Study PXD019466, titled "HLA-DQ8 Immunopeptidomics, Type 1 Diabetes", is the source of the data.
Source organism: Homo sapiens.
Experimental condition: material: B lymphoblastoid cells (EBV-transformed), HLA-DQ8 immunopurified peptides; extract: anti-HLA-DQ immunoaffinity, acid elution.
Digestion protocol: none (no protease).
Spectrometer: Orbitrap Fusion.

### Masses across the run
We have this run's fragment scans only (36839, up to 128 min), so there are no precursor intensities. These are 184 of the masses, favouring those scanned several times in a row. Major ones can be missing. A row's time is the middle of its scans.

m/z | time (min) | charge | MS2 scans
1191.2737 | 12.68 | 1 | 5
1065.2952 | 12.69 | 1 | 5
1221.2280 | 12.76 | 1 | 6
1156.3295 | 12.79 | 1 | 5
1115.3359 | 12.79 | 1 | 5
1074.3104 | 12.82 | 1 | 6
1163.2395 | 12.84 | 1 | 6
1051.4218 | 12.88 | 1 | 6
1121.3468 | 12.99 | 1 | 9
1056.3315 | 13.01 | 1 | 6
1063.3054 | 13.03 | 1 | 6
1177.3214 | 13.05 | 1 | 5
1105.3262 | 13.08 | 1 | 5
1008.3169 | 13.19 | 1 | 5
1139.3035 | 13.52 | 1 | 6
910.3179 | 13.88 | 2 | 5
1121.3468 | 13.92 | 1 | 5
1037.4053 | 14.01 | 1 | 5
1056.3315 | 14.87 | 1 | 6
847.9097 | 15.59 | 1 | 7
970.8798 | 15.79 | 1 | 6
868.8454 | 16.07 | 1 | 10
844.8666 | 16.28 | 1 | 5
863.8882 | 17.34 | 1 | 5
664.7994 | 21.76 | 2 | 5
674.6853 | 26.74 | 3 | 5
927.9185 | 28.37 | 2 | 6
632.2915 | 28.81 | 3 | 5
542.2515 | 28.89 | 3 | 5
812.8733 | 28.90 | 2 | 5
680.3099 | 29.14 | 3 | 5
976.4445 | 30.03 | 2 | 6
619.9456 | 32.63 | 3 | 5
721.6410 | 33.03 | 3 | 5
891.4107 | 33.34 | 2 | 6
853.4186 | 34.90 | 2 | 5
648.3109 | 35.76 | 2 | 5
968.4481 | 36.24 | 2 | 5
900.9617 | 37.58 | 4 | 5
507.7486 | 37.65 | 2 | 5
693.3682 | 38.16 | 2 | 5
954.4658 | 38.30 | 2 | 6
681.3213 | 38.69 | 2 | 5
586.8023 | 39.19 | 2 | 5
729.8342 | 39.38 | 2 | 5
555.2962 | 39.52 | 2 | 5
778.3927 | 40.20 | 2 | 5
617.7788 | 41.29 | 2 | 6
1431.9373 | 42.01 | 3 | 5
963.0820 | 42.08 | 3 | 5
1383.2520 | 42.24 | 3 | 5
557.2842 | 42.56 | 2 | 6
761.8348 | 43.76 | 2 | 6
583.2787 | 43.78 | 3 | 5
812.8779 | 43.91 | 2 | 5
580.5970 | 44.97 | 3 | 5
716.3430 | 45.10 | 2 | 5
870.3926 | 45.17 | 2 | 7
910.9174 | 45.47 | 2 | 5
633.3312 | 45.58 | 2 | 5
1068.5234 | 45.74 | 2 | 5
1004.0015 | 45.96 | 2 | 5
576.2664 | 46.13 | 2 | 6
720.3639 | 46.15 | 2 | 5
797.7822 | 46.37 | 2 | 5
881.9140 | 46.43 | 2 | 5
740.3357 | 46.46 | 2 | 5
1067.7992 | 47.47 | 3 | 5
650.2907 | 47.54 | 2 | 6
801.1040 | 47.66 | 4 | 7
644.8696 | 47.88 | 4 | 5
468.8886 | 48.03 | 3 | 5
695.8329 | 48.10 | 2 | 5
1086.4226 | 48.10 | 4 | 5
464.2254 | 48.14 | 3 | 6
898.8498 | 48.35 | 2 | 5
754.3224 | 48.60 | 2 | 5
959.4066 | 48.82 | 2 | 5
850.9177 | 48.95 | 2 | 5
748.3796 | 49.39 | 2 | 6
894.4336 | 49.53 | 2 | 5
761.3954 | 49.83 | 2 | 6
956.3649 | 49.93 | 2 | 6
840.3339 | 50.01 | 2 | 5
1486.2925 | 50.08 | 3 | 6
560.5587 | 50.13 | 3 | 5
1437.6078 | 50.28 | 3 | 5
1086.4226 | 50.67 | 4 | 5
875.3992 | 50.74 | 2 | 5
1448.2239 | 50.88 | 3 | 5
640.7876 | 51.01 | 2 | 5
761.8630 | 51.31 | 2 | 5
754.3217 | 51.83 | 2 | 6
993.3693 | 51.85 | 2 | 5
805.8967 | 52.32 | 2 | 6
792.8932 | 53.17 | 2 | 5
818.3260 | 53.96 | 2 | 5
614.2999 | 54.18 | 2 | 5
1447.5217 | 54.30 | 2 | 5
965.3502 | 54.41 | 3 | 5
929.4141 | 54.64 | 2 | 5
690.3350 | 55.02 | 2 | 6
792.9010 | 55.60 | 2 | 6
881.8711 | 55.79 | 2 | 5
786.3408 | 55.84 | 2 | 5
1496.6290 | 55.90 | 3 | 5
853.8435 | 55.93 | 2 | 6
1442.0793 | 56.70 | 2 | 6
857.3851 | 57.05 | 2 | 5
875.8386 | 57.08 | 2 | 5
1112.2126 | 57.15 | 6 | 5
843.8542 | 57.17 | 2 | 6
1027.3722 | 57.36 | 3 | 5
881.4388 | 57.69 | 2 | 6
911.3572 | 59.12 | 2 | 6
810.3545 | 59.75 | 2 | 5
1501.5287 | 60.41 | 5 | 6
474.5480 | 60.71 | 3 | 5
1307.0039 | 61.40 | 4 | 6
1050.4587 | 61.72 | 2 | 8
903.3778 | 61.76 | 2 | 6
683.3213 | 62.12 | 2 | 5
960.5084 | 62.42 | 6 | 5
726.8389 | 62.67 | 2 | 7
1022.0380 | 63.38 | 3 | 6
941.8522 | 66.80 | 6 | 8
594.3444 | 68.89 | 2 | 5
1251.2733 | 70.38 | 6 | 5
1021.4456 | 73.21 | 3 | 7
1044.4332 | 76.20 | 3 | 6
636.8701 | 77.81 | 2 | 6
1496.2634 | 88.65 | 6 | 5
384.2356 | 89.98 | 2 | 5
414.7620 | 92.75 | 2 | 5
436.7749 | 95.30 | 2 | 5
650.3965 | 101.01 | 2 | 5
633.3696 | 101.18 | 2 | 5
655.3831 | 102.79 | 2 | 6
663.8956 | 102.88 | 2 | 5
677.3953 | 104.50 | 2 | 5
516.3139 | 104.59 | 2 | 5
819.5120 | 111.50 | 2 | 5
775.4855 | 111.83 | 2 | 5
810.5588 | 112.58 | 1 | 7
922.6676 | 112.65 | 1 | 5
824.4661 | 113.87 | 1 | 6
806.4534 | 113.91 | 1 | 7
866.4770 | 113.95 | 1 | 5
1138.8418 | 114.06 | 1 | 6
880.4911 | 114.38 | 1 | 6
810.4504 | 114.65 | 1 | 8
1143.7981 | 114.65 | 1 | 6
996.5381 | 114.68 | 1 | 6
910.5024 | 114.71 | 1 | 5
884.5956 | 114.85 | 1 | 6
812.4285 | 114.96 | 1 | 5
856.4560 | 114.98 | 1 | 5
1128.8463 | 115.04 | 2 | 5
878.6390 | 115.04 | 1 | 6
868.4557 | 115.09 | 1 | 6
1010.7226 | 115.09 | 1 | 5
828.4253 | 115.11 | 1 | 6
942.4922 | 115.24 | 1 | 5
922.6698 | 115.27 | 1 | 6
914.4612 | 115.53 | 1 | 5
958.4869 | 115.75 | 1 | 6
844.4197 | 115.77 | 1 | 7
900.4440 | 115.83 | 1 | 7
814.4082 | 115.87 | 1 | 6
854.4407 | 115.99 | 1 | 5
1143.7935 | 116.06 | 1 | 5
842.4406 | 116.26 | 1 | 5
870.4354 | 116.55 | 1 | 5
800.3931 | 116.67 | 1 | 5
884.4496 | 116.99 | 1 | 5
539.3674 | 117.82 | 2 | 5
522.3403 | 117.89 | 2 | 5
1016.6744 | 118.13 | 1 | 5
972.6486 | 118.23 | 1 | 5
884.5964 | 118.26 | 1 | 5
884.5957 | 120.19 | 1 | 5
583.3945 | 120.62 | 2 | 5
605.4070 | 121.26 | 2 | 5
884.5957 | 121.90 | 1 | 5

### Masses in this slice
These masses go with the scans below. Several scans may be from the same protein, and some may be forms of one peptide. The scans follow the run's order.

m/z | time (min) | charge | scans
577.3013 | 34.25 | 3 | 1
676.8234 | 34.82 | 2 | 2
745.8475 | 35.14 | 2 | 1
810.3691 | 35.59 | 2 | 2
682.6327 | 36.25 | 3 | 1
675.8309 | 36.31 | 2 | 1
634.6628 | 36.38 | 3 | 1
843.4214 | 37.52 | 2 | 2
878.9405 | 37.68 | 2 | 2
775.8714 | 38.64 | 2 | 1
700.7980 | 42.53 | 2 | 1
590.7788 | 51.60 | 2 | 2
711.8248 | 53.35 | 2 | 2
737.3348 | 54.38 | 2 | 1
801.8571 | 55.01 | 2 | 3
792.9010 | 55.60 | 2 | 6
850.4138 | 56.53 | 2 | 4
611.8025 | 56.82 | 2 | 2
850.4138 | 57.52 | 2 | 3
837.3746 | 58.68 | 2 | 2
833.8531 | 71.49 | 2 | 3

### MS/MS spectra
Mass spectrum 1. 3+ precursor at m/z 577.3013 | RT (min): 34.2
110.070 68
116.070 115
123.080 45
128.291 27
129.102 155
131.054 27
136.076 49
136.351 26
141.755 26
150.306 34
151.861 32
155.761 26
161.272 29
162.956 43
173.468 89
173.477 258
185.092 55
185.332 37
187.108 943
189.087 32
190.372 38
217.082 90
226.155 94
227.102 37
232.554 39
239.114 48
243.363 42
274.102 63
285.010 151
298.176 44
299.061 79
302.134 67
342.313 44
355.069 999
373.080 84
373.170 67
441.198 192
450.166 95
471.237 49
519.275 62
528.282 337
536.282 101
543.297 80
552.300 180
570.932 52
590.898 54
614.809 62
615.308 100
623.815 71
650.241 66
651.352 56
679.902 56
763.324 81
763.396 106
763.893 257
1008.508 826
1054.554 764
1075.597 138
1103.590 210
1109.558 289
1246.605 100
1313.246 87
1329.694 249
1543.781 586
Putative peptide: SPIHTPQRSVPEVDPA (confidence 90%)
Fragment annotation: y2+ (187.108), y3+ (302.134), b2+ (185.092), b3+ (298.176), b5+ (536.282), b10+ (1103.590), b10++ (552.300), b12+ (1329.694), b14+ (1543.781), b10-H2O++ (543.297), b14-H2O++ (763.396), a10+ (1075.597), int PEVD (441.198), immonium H (110.070)

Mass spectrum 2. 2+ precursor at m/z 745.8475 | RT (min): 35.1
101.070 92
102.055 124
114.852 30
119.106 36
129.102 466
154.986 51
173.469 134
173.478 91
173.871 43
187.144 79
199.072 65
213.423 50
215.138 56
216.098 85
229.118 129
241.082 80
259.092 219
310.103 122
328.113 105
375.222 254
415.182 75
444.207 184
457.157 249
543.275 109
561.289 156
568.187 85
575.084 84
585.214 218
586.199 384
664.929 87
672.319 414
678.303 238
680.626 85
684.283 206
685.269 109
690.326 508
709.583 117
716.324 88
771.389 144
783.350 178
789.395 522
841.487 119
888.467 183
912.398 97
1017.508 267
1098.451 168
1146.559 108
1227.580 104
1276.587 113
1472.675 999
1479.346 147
Putative peptide: QSEEEVVEGEKEV (confidence 99%)
Fragment annotation: y3+ (375.222), y5+ (561.289), y6+ (690.326), y7+ (789.395), y8+ (888.467), y9+ (1017.508), y10+ (1146.559), b2+ (216.098), y2-H2O+ (229.118), y5-H2O+ (543.275), y6-H2O+ (672.319), y7-H2O+ (771.389), b2-NH3+ (199.072), b3-NH3+ (328.113), b4-NH3+ (457.157), b5-H2O+ (585.214), b5-NH3+ (586.199), b6-H2O+ (684.283), b6-NH3+ (685.269), b7-H2O+ (783.350), b8-H2O+ (912.398), b10-H2O+ (1098.451), b12-H2O++ (678.303), a1+ (101.070), int EE-H2O (241.082), int EE (259.092), int VEGE (415.182), int EGEK (444.207), immonium E (102.055)

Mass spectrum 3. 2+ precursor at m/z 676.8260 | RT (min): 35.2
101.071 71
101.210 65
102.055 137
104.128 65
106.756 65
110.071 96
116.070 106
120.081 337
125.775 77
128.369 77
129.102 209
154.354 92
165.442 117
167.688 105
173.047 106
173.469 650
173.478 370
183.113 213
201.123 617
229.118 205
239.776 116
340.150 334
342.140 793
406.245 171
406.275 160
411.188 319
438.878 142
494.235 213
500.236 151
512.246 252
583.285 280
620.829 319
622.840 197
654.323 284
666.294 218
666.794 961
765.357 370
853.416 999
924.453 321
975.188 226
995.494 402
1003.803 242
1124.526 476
Putative peptide: EVEAAAQAAGIHDA (confidence 99%)
Fragment annotation: y3+ (342.140), y5+ (512.246), y6+ (583.285), y7+ (654.323), y9+ (853.416), y10+ (924.453), y11+ (995.494), y12+ (1124.526), b2+ (229.118), b5+ (500.236), y5-H2O+ (494.235), y8-NH3+ (765.357), b3-H2O+ (340.150), b4-H2O+ (411.188), a1+ (102.055), a2+ (201.123), immonium Q (101.071), immonium H (110.071)

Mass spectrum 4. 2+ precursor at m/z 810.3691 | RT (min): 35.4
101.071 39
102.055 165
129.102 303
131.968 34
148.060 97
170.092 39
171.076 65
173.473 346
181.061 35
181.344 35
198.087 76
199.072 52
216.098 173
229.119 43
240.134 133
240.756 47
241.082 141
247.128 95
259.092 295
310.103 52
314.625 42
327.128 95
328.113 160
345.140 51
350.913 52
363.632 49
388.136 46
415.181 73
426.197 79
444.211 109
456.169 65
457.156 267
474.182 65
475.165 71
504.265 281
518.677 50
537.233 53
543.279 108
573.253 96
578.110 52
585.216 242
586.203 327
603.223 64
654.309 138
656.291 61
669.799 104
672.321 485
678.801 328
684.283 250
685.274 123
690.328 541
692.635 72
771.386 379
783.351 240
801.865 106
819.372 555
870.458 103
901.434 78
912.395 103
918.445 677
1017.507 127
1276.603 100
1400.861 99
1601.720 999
Compared with scan 2, the neutral mass is about 129.04 Da heavier. Recurring here: that scan's b2+. Moved by the same mass: that scan's y3+ to 504.265 (y4+ here), y5+ to 690.328 (y6+ here), y6+ to 819.372 (y7+ here), y7+ to 918.445 (y8+ here), y8+ to 1017.507 (y9+ here).
Putative peptide: QSEEEVVEGEKEVE (confidence 99%)
Fragment annotation: y1+ (148.060), y2+ (247.128), y4+ (504.265), y6+ (690.328), y7+ (819.372), y8+ (918.445), y9+ (1017.507), b2+ (216.098), b3+ (345.140), b4+ (474.182), b5+ (603.223), y2-H2O+ (229.119), y6-H2O+ (672.321), b2-H2O+ (198.087), b2-NH3+ (199.072), b3-H2O+ (327.128), b3-NH3+ (328.113), b4-H2O+ (456.169), b4-NH3+ (457.156), b5-H2O+ (585.216), b5-NH3+ (586.203), b6-H2O+ (684.283), b7-H2O+ (783.351), b8-H2O+ (912.395), a1+ (101.071), int EE-H2O (241.082), int EE (259.092), int EEE (388.136), int VEGE (415.181), int EGEK (444.211), int SEEE (475.165), immonium E (102.055)

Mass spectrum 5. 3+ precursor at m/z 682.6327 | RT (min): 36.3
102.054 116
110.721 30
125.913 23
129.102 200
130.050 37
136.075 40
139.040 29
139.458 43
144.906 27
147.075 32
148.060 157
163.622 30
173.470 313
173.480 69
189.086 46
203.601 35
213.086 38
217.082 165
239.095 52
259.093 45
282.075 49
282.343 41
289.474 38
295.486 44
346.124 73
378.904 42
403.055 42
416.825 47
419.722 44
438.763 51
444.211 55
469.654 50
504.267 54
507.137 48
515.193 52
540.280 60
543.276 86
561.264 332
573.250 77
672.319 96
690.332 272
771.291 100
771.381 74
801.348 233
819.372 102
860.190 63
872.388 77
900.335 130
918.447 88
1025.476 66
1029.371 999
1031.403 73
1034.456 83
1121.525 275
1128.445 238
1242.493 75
Compared with scan 4, this peptide measures about 426.15 Da heavier. The peaks in common include that scan's y1+, y4+, y6+, y7+ and y8+. Shifted by that mass: scan 4's b3+ to 771.291 (b7+ here), b4+ to 900.335 (b8+ here), b5+ to 1029.371 (b9+ here).
Putative peptide: DHSSQSEEEVVEGEKEVE (confidence 90%)
Fragment annotation: y1+ (148.060), y4+ (504.267), y6+ (690.332), y7+ (819.372), y8+ (918.447), b7+ (771.291), b8+ (900.335), b9+ (1029.371), b9++ (515.193), b10+ (1128.445), y1-H2O+ (130.050), y6-H2O+ (672.319), int SE-CO (189.086), int SE (217.082), int EE (259.093), int SEE (346.124), int EGEK (444.211), immonium E (102.054)

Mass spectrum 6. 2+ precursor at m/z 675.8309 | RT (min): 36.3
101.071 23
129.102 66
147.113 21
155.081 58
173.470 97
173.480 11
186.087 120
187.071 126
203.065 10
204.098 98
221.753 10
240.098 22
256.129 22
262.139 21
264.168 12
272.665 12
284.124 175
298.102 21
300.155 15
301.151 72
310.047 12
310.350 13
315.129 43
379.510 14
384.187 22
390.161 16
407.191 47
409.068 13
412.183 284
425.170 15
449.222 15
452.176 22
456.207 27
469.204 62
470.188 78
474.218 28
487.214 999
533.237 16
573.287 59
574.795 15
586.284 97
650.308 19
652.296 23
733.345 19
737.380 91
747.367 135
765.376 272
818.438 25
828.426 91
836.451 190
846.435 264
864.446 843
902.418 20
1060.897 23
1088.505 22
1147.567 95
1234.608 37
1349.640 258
Putative peptide: KYDGSTIVPGEQG (confidence 99%)
Fragment annotation: y2+ (204.098), y4+ (390.161), y5+ (487.214), y6+ (586.284), b3+ (407.191), b6+ (652.296), b7+ (765.376), b8+ (864.446), b11+ (1147.567), y2-H2O+ (186.087), y2-NH3+ (187.071), y3-H2O+ (315.129), y5-H2O+ (469.204), y5-NH3+ (470.188), b5-H2O+ (533.237), b7-H2O+ (747.367), b8-H2O+ (846.435), a2+ (264.168), a7+ (737.380), a8+ (836.451), int PG (155.081), int PGE (284.124), int PGEQ (412.183), immonium Q (101.071)

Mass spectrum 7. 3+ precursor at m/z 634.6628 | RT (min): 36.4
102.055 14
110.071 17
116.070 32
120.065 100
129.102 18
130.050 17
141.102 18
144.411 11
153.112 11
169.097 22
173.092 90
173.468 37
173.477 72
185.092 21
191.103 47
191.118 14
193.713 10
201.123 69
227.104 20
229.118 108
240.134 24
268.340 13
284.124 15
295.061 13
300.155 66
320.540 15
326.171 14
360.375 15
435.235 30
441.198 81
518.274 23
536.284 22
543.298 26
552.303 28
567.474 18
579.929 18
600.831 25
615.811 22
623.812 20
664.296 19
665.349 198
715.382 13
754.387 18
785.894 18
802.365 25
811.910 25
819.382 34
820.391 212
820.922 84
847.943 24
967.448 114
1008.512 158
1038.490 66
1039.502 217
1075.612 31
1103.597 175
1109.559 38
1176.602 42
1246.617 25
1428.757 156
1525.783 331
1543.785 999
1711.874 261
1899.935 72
Against scan 1, this peptide measures about 172.08 Da heavier. The peaks in common include scan 1's b2+, b5+, b10+, b10++ and b14+.
Putative peptide: SPIHTPQRSVPEVDPAAT (confidence 99%)
Fragment annotation: y1+ (120.065), y2+ (191.103), b2+ (185.092), b4+ (435.235), b5+ (536.284), b10+ (1103.597), b10++ (552.303), b11++ (600.831), b12++ (665.349), b13+ (1428.757), b14+ (1543.785), b15++ (820.922), b16+ (1711.874), y1-H2O+ (102.055), y2-H2O+ (173.092), b5-H2O+ (518.274), b10-H2O++ (543.298), b14-H2O+ (1525.783), b15-H2O++ (811.910), int PA-CO (141.102), int PA (169.097), int EV-CO (201.123), int PE (227.104), int EV (229.118), int PAA (240.134), int DPA (284.124), int VPE (326.171), int PEVD (441.198), immonium H (110.071)

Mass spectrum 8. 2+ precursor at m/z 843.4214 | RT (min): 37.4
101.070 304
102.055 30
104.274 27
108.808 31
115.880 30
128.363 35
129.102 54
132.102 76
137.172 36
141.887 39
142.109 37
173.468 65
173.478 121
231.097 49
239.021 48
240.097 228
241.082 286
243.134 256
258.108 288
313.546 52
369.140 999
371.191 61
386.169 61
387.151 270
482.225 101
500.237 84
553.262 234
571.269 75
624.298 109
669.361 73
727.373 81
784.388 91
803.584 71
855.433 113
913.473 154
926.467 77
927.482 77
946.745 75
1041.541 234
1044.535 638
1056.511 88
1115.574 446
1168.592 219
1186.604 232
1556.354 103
Putative peptide: EEQLAAAKAQQEQEL (confidence 85%) or anything else (confidence 15%)
Fragment annotation: y1+ (132.102), y9+ (1044.535), y10+ (1115.574), y11+ (1186.604), b3+ (387.151), b4+ (500.237), b5+ (571.269), b11+ (1168.592), y2-H2O+ (243.134), y3-H2O+ (371.191), b2-H2O+ (241.082), b3-H2O+ (369.140), b4-H2O+ (482.225), b5-H2O+ (553.262), b6-H2O+ (624.298), a1+ (102.055), a2+ (231.097), int EQ-H2O (240.097), int EQ (258.108), int QQE (386.169), immonium Q (101.070)

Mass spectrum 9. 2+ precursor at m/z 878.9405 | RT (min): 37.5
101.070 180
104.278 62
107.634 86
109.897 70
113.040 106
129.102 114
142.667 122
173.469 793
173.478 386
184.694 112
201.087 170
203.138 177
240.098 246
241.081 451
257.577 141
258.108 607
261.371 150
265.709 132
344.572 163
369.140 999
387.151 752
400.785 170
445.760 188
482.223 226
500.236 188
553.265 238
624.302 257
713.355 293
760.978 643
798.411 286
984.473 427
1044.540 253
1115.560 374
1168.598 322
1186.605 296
Relative to scan 8, the neutral mass is about 71.04 Da heavier. Shared peaks include that scan's b3+, b4+ and b11+. Shifted by that mass: scan 8's y1+ to 203.138 (y2+ here), y9+ to 1115.560 (y10+ here), y10+ to 1186.605 (y11+ here).
Putative peptide: EEQLAAAKAQQEQELA (confidence 90%)
Fragment annotation: y2+ (203.138), y9+ (1044.540), y10+ (1115.560), y11+ (1186.605), b3+ (387.151), b4+ (500.236), b7+ (713.355), b11+ (1168.598), b2-H2O+ (241.081), b3-H2O+ (369.140), b4-H2O+ (482.223), b5-H2O+ (553.265), b6-H2O+ (624.302), int EQ-H2O (240.098), int EQ (258.108), immonium Q (101.070)

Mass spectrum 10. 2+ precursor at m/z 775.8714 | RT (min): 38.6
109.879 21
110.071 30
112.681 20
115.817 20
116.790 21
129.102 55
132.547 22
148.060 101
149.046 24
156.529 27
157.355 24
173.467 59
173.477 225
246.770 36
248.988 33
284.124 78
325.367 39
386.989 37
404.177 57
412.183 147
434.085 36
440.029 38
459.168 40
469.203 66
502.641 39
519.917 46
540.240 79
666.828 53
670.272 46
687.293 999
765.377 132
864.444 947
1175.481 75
Against scan 6, this peptide measures about 200.08 Da heavier. The peaks in common include scan 6's b7+ and b8+. Shifted by that mass: scan 6's y2+ to 404.177 (y4+ here), y5+ to 687.293 (y7+ here).
Putative peptide: KYDGSTIVPGEQGAE (confidence 90%)
Fragment annotation: y1+ (148.060), y4+ (404.177), y7+ (687.293), b7+ (765.377), b8+ (864.444), b13++ (666.828), y7-NH3+ (670.272), int PGE (284.124), int PGEQ (412.183), int PGEQG (469.203), int PGEQGA (540.240)

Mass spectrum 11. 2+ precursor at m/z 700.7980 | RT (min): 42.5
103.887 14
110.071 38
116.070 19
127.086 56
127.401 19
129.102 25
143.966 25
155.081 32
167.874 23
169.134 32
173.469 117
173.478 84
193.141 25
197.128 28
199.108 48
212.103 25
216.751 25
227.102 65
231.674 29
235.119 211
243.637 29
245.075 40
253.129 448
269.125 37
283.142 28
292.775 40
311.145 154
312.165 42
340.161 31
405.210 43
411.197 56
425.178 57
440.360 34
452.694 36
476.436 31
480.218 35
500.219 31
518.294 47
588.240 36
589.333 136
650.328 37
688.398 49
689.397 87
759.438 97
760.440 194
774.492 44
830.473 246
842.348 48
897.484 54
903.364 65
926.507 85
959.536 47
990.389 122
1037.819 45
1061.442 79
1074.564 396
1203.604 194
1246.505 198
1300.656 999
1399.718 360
Putative peptide: GPGGAASWEYGDPH (confidence 99%)
Fragment annotation: y2+ (253.129), y4+ (425.178), y5+ (588.240), y7+ (903.364), y8+ (990.389), y9+ (1061.442), y12+ (1246.505), b2+ (155.081), b3+ (212.103), b4+ (269.125), b5+ (340.161), b6+ (411.197), y2-H2O+ (235.119), b7-H2O+ (480.218), a2+ (127.086), a5+ (312.165), int PGGA (283.142), immonium H (110.071)
Probably mixed in: VPEDQAAVALERT, charge 2, m/z 699.87; its peaks: b2+ (197.128), y3+ (405.210), y4+ (518.294), y5+ (589.333), y6+ (688.398), y7+ (759.438), y8+ (830.473)

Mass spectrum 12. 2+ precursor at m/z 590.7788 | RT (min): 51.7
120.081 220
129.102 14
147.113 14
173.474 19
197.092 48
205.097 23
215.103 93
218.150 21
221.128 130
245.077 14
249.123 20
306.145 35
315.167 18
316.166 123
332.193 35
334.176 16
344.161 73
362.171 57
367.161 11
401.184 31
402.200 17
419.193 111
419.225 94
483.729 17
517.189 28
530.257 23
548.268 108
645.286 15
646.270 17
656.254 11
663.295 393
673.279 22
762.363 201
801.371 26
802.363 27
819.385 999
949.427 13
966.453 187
Putative peptide: VDGFTAEVGASGA (confidence 90%)
Fragment annotation: y5+ (362.171), y9+ (762.363), y11+ (966.453), b2+ (215.103), b4+ (419.193), b8+ (819.385), y5-H2O+ (344.161), b2-H2O+ (197.092), b4-H2O+ (401.184), b8-H2O+ (801.371), int GF (205.097), int FT-CO (221.128), int FT (249.123), int GFT (306.145), int VGAS (315.167), immonium F (120.081)

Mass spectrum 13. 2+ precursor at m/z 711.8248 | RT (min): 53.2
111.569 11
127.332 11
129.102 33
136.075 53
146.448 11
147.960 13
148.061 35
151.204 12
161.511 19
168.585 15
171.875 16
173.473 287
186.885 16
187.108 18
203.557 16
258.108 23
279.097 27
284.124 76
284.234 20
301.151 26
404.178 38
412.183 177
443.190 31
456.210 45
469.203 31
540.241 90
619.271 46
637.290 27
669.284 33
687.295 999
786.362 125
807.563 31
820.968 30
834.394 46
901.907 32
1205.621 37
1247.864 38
Relative to scan 10, the neutral mass is about 128.09 Da lighter. Recurring here: that scan's y1+, y4+ and y7+.
Putative peptide: YDGSTIVPGEQGAE (confidence 90%)
Fragment annotation: y1+ (148.061), y4+ (404.178), y7+ (687.295), y8+ (786.362), b2+ (279.097), y3-H2O+ (258.108), y7-H2O+ (669.284), b6-H2O+ (619.271), int PGE (284.124), int PGEQ (412.183), int PGEQG (469.203), int PGEQGA (540.241), immonium Y (136.075)

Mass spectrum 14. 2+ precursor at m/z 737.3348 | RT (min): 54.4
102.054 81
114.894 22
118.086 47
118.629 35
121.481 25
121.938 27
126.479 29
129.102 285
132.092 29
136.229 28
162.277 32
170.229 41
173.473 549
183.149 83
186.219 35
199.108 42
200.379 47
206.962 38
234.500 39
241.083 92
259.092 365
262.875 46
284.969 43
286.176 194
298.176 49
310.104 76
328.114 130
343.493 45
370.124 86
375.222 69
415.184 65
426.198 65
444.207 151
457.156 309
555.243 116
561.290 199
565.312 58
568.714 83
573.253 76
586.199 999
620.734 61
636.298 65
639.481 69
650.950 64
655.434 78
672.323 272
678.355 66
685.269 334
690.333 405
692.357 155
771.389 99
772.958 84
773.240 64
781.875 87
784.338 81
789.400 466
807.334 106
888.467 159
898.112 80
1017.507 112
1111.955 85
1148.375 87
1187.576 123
Relative to scan 2, the neutral mass is about 17.03 Da lighter. The peaks in common include scan 2's y3+, y5+, y6+, y7+, y8+ and y9+.
Putative peptide: (pyro)-QSEEEVVEGEKEV (confidence 99%)
Fragment annotation: y1+ (118.086), y3+ (375.222), y5+ (561.290), y6+ (690.333), y7+ (789.400), y8+ (888.467), y9+ (1017.507), b3+ (328.114), b4+ (457.156), b5+ (586.199), b6+ (685.269), b7+ (784.338), y6-H2O+ (672.323), y7-H2O+ (771.389), b3-H2O+ (310.104), int EE-H2O (241.083), int EE (259.092), int VEGE (415.184), int EGEK (444.207), immonium E (102.054)

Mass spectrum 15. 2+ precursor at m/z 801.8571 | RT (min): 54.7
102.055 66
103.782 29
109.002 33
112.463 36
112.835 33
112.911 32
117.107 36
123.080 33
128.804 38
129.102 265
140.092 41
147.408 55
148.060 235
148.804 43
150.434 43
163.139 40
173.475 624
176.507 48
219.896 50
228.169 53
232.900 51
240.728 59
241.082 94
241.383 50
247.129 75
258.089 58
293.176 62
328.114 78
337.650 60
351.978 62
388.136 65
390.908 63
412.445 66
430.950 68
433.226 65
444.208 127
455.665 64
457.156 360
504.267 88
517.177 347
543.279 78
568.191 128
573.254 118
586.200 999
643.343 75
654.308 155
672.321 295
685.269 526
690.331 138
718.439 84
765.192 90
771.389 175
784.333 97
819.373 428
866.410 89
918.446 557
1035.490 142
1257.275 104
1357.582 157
Relative to scan 4, the neutral mass is about 17.02 Da lighter. The peaks in common include scan 4's y1+, y2+, y4+, y6+, y7+ and y8+. Moved by the same mass: scan 4's b3+ to 328.114, b4+ to 457.156, b5+ to 586.200.
Putative peptide: (pyro)-QSEEEVVEGEKEVE (confidence 99%)
Fragment annotation: y1+ (148.060), y2+ (247.129), y4+ (504.267), y6+ (690.331), y7+ (819.373), y8+ (918.446), b3+ (328.114), b4+ (457.156), b5+ (586.200), b6+ (685.269), b7+ (784.333), y6-H2O+ (672.321), b5-H2O+ (568.191), int EEE (388.136), int EGEK (444.208), immonium E (102.055)

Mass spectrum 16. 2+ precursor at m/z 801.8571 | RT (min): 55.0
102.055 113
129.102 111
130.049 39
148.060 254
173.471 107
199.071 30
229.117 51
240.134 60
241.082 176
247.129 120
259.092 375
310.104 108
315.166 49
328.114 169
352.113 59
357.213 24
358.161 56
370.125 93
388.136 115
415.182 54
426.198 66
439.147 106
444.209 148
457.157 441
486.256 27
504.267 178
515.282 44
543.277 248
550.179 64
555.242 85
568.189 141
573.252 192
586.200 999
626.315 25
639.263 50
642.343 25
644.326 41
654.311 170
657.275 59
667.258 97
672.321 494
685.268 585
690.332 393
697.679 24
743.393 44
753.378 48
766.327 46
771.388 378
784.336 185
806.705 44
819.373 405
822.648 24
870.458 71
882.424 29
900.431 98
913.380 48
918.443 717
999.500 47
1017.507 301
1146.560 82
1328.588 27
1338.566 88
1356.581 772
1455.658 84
Same precursor as scan 15 and at about the same time. The peaks in common include scan 15's b6+, b7+, y1+, y2+, y4+, y6+, y7+ and y8+.
Putative peptide: (pyro)-QSEEEVVEGEKEVE (confidence 99%)
Fragment annotation: y1+ (148.060), y2+ (247.129), y4+ (504.267), y6+ (690.332), y7+ (819.373), y8+ (918.443), y9+ (1017.507), y10+ (1146.560), b2+ (199.071), b3+ (328.114), b4+ (457.157), b5+ (586.200), b6+ (685.268), b7+ (784.336), b8+ (913.380), b12+ (1356.581), b13+ (1455.658), y1-H2O+ (130.049), y2-H2O+ (229.117), y3-H2O+ (358.161), y4-H2O+ (486.256), y6-H2O+ (672.321), y8-H2O+ (900.431), y9-H2O+ (999.500), b3-H2O+ (310.104), b4-H2O+ (439.147), b5-H2O+ (568.189), b6-H2O+ (667.258), b7-H2O+ (766.327), b12-H2O+ (1338.566), a6+ (657.275), a12+ (1328.588), int EE-H2O (241.082), int EE (259.092), int GEK (315.166), int KEV (357.213), int EEE-H2O (370.125), int EEE (388.136), int VEGE (415.182), int EGEK (444.209), immonium E (102.055)

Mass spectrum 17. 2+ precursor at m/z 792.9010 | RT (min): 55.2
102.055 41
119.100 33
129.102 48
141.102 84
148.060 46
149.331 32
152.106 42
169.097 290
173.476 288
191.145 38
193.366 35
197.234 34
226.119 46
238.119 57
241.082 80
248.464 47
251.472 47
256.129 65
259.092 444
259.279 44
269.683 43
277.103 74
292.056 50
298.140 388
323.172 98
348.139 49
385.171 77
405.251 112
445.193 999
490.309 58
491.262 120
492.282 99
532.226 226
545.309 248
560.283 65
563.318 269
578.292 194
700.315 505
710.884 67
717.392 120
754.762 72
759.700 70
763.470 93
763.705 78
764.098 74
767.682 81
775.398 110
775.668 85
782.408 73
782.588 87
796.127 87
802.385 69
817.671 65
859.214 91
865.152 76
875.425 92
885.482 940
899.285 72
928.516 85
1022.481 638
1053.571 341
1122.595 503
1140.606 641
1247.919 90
Putative peptide: APPPLSPPQPASPAEE (confidence 99%)
Fragment annotation: y1+ (148.060), y2+ (277.103), y3+ (348.139), y4+ (445.193), y5+ (532.226), y7+ (700.315), y10+ (1022.481), b2+ (169.097), b6+ (563.318), b9+ (885.482), b11+ (1053.571), b12+ (1140.606), y2-H2O+ (259.092), b6-H2O+ (545.309), b12-H2O+ (1122.595), a2+ (141.102), int PQ (226.119), int PAS-H2O (238.119), int PAS (256.129), int PAE (298.140), int PPQ (323.172), int SPAE (385.171), int PPPL (405.251), int PPQPA (491.262), int PPPLS (492.282), int PPQPAS (578.292), immonium E (102.055)

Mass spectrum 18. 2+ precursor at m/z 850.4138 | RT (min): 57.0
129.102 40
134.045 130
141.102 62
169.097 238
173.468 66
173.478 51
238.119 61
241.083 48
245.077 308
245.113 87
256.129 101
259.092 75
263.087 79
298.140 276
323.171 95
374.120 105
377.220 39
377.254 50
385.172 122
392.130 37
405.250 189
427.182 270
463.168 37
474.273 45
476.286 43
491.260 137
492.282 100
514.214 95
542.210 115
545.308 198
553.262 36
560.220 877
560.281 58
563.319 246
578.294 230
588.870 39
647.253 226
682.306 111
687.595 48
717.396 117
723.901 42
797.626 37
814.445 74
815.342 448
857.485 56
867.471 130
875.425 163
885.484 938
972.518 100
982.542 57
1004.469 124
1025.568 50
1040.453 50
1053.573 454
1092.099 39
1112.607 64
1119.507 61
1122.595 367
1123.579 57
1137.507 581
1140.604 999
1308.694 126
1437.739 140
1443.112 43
Compared with scan 17, this peptide measures about 115.03 Da heavier. Shared peaks include scan 17's b2+, b6+, b9+, b11+ and b12+. Shifted by that mass: that scan's y1+ to 263.087 (y2+ here), y2+ to 392.130 (y3+ here), y3+ to 463.168 (y4+ here), y4+ to 560.220 (y5+ here), y5+ to 647.253 (y6+ here).
Putative peptide: APPPLSPPQPASPAEED (confidence 99%)
Fragment annotation: y1+ (134.045), y2+ (263.087), y3+ (392.130), y4+ (463.168), y5+ (560.220), y6+ (647.253), y8+ (815.342), y10+ (1040.453), y11+ (1137.507), b2+ (169.097), b5+ (476.286), b6+ (563.319), b9+ (885.484), b10+ (982.542), b11+ (1053.573), b12+ (1140.604), b14+ (1308.694), b15+ (1437.739), y2-H2O+ (245.077), y3-H2O+ (374.120), y5-H2O+ (542.210), b6-H2O+ (545.308), b9-H2O+ (867.471), b12-H2O+ (1122.595), b12-NH3+ (1123.579), a2+ (141.102), a9+ (857.485), a12+ (1112.607), int PAS-H2O (238.119), int EE-H2O (241.083), int PAS (256.129), int EE (259.092), int PAE (298.140), int PPQ (323.171), int SPAE (385.172), int PPPL (405.250), int PAEE (427.182), int PPQPA (491.260), int PPPLS (492.282), int PASPAE (553.262), int PPQPAS (578.294)

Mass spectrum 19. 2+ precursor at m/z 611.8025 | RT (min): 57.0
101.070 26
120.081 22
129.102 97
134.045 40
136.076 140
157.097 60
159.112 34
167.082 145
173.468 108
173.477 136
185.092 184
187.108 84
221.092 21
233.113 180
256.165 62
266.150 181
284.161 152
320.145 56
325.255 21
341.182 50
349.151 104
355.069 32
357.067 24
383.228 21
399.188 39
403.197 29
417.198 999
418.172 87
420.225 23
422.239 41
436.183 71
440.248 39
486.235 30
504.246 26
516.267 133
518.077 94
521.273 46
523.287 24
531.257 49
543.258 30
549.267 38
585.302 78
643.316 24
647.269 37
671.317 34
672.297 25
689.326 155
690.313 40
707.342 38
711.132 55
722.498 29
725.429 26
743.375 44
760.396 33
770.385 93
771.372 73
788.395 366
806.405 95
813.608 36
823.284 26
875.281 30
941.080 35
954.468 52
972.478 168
Putative peptide: YGQSIGTVPSVD (confidence 99%)
Fragment annotation: y1+ (134.045), y2+ (233.113), y3+ (320.145), y4+ (417.198), y5+ (516.267), b2+ (221.092), b3+ (349.151), b4+ (436.183), b5+ (549.267), b7+ (707.342), b8+ (806.405), y4-H2O+ (399.188), b4-H2O+ (418.172), b5-H2O+ (531.257), b7-H2O+ (689.326), b7-NH3+ (690.313), b8-H2O+ (788.395), b10-H2O+ (972.478), a5+ (521.273), int PS-CO (157.097), int SV-CO (159.112), int PS-H2O (167.082), int PS (185.092), int SV (187.108), int VPS-H2O (266.150), int VPS (284.161), int VPSV (383.228), immonium Q (101.070), immonium Y (136.076)

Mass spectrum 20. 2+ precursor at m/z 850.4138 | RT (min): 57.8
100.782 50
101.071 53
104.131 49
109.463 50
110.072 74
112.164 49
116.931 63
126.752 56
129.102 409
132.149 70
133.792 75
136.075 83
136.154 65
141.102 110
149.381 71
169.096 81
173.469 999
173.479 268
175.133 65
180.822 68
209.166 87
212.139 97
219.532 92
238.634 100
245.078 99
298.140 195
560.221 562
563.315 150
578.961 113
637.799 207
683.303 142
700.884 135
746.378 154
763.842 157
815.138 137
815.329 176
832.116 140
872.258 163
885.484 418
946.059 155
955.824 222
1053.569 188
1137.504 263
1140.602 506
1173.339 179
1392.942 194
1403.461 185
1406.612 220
Same precursor as scan 18. Recurring here: that scan's b2+, b6+, b9+, b11+, b12+, y5+, y8+ and y11+.
Putative peptide: APPPLSPPQPASPAEED (confidence 90%)
Fragment annotation: y5+ (560.221), y8+ (815.329), y11+ (1137.504), b2+ (169.096), b6+ (563.315), b9+ (885.484), b11+ (1053.569), b12+ (1140.602), y2-H2O+ (245.078), a2+ (141.102), int PAE (298.140), immonium Q (101.071)

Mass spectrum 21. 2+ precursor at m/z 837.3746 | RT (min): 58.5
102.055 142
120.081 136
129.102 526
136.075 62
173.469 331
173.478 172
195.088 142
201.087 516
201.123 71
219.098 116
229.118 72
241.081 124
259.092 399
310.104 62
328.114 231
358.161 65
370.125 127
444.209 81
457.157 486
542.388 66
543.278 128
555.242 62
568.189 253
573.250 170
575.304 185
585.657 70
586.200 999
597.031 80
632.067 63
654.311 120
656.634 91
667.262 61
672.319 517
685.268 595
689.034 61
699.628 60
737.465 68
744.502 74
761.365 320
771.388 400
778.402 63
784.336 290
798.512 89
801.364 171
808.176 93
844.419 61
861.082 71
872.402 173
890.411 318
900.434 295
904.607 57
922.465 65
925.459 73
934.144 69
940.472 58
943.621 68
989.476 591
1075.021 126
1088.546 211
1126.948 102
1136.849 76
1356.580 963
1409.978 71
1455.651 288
Compared with scan 15, the neutral mass is about 71.04 Da heavier. Shared peaks include that scan's b3+, b4+, b5+, b6+ and b7+. Moved by the same mass: scan 15's y1+ to 219.098 (y2+ here), y4+ to 575.304 (y5+ here), y6+ to 761.365 (y7+ here), y7+ to 890.411 (y8+ here), y8+ to 989.476 (y9+ here).
Putative peptide: (pyro)-QSEEEVVEGEKEVEA (confidence 99%)
Fragment annotation: y2+ (219.098), y5+ (575.304), y7+ (761.365), y8+ (890.411), y9+ (989.476), y10+ (1088.546), b3+ (328.114), b4+ (457.157), b5+ (586.200), b6+ (685.268), b7+ (784.336), b12+ (1356.580), b13+ (1455.651), y2-H2O+ (201.087), y8-H2O+ (872.402), b3-H2O+ (310.104), b5-H2O+ (568.189), b6-H2O+ (667.262), int EV-CO (201.123), int EV (229.118), int EE-H2O (241.081), int EE (259.092), int EEV (358.161), int EGEK (444.209), immonium E (102.055)

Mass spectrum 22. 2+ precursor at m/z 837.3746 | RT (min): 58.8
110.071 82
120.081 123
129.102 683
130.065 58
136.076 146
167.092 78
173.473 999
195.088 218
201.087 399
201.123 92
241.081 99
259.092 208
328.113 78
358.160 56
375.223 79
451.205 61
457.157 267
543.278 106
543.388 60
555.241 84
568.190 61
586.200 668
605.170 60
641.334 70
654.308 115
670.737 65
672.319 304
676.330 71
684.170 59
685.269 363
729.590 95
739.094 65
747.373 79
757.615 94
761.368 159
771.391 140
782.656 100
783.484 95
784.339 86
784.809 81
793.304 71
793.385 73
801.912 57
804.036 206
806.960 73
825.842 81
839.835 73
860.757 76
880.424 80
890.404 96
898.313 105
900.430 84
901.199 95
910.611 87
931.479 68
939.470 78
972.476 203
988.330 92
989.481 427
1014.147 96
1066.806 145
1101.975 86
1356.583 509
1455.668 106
The same precursor as scan 21 and at about the same time. Recurring here: that scan's b4+, b5+, b6+, b7+, b12+, y7+, y8+ and y9+.
Putative peptide: (pyro)-QSEEEVVEGEKEVEA (confidence 99%)
Fragment annotation: y7+ (761.368), y8+ (890.404), y9+ (989.481), b3+ (328.113), b4+ (457.157), b5+ (586.200), b6+ (685.269), b7+ (784.339), b12+ (1356.583), y2-H2O+ (201.087), b5-H2O+ (568.190), int EEV (358.160)

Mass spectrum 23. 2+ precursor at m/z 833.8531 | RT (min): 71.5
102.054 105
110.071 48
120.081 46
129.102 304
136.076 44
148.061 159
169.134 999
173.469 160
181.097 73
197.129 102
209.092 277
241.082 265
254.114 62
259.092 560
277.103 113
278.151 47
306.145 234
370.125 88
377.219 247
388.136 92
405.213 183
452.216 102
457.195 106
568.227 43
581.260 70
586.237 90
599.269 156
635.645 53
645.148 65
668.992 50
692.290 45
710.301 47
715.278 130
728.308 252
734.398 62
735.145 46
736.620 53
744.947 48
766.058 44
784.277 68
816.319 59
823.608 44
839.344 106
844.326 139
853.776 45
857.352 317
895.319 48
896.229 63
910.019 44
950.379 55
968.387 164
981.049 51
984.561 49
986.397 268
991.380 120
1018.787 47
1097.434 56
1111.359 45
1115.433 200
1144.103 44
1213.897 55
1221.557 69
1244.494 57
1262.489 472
Putative peptide: (pyro)-QPPVPSSPTEEEEEE (confidence 90%)
Fragment annotation: y1+ (148.061), y2+ (277.103), y8+ (991.380), y11+ (1262.489), b2+ (209.092), b3+ (306.145), b4+ (405.213), y2-H2O+ (259.092), y3-H2O+ (388.136), y11-H2O+ (1244.494), a2+ (181.097), a3+ (278.151), a4+ (377.219), int PTEE (457.195), int PTEEE (586.237), int PSSPTE (599.269), int PTEEEE (715.278), immonium E (102.054)

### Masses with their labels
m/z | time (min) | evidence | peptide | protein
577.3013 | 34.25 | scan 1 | SPIHTPQRSVPEVDPA | TOM1L2
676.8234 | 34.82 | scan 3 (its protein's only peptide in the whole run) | EVEAAAQAAGIHDA | ABCB6 (rests on one peptide)
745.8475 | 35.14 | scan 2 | QSEEEVVEGEKEV | BNIP3L
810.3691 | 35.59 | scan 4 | QSEEEVVEGEKEVE | BNIP3L
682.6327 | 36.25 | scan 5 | DHSSQSEEEVVEGEKEVE | BNIP3L
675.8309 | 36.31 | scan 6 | KYDGSTIVPGEQG | COTL1
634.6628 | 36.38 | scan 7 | SPIHTPQRSVPEVDPAAT | TOM1L2
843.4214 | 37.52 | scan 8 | EEQLAAAKAQQEQEL | PRKCSH
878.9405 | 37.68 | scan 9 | EEQLAAAKAQQEQELA | PRKCSH
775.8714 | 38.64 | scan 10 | KYDGSTIVPGEQGAE | COTL1
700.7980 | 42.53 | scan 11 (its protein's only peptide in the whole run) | GPGGAASWEYGDPH | TM2D2 (rests on one peptide)
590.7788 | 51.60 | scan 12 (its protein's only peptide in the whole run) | VDGFTAEVGASGA | ATOSA (rests on one peptide)
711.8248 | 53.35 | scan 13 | YDGSTIVPGEQGAE | COTL1
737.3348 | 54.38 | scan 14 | (pyro)-QSEEEVVEGEKEV | BNIP3L
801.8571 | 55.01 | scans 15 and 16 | (pyro)-QSEEEVVEGEKEVE | BNIP3L
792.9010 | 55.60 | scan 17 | APPPLSPPQPASPAEE | PRKCSH
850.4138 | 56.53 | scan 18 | APPPLSPPQPASPAEED | PRKCSH
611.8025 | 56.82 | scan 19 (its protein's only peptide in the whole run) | YGQSIGTVPSVD | ABHD17B (rests on one peptide)
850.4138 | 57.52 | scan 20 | APPPLSPPQPASPAEED | PRKCSH
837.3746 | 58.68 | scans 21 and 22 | (pyro)-QSEEEVVEGEKEVEA | BNIP3L
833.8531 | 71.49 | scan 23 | (pyro)-QPPVPSSPTEEEEEE | PRKCSH

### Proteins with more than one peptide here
- Scans 1 and 7: 2 peptides of TOM1-like protein 2 (TOM1L2, Q6ZVM7). These scans cover residues 160-177 of its 507 residues.
- Scans 2, 4, 5, 14, 15, 16, 21 and 22: 4 peptides of BCL2/adenovirus E1B 19 kDa protein-interacting protein 3-like (BNIP3L, O60238). These scans cover residues 115-133 of its 219 residues.
- Scans 6, 10 and 13: 3 peptides of Coactosin-like protein (COTL1, Q14019). These scans cover residues 30-44 of its 142 residues.
- Scans 8, 9, 17, 18, 20 and 23: 5 peptides of Glucosidase 2 subunit beta (PRKCSH, P14314). These scans cover residues 199-214, 304-318 and 338-354 of its 528 residues.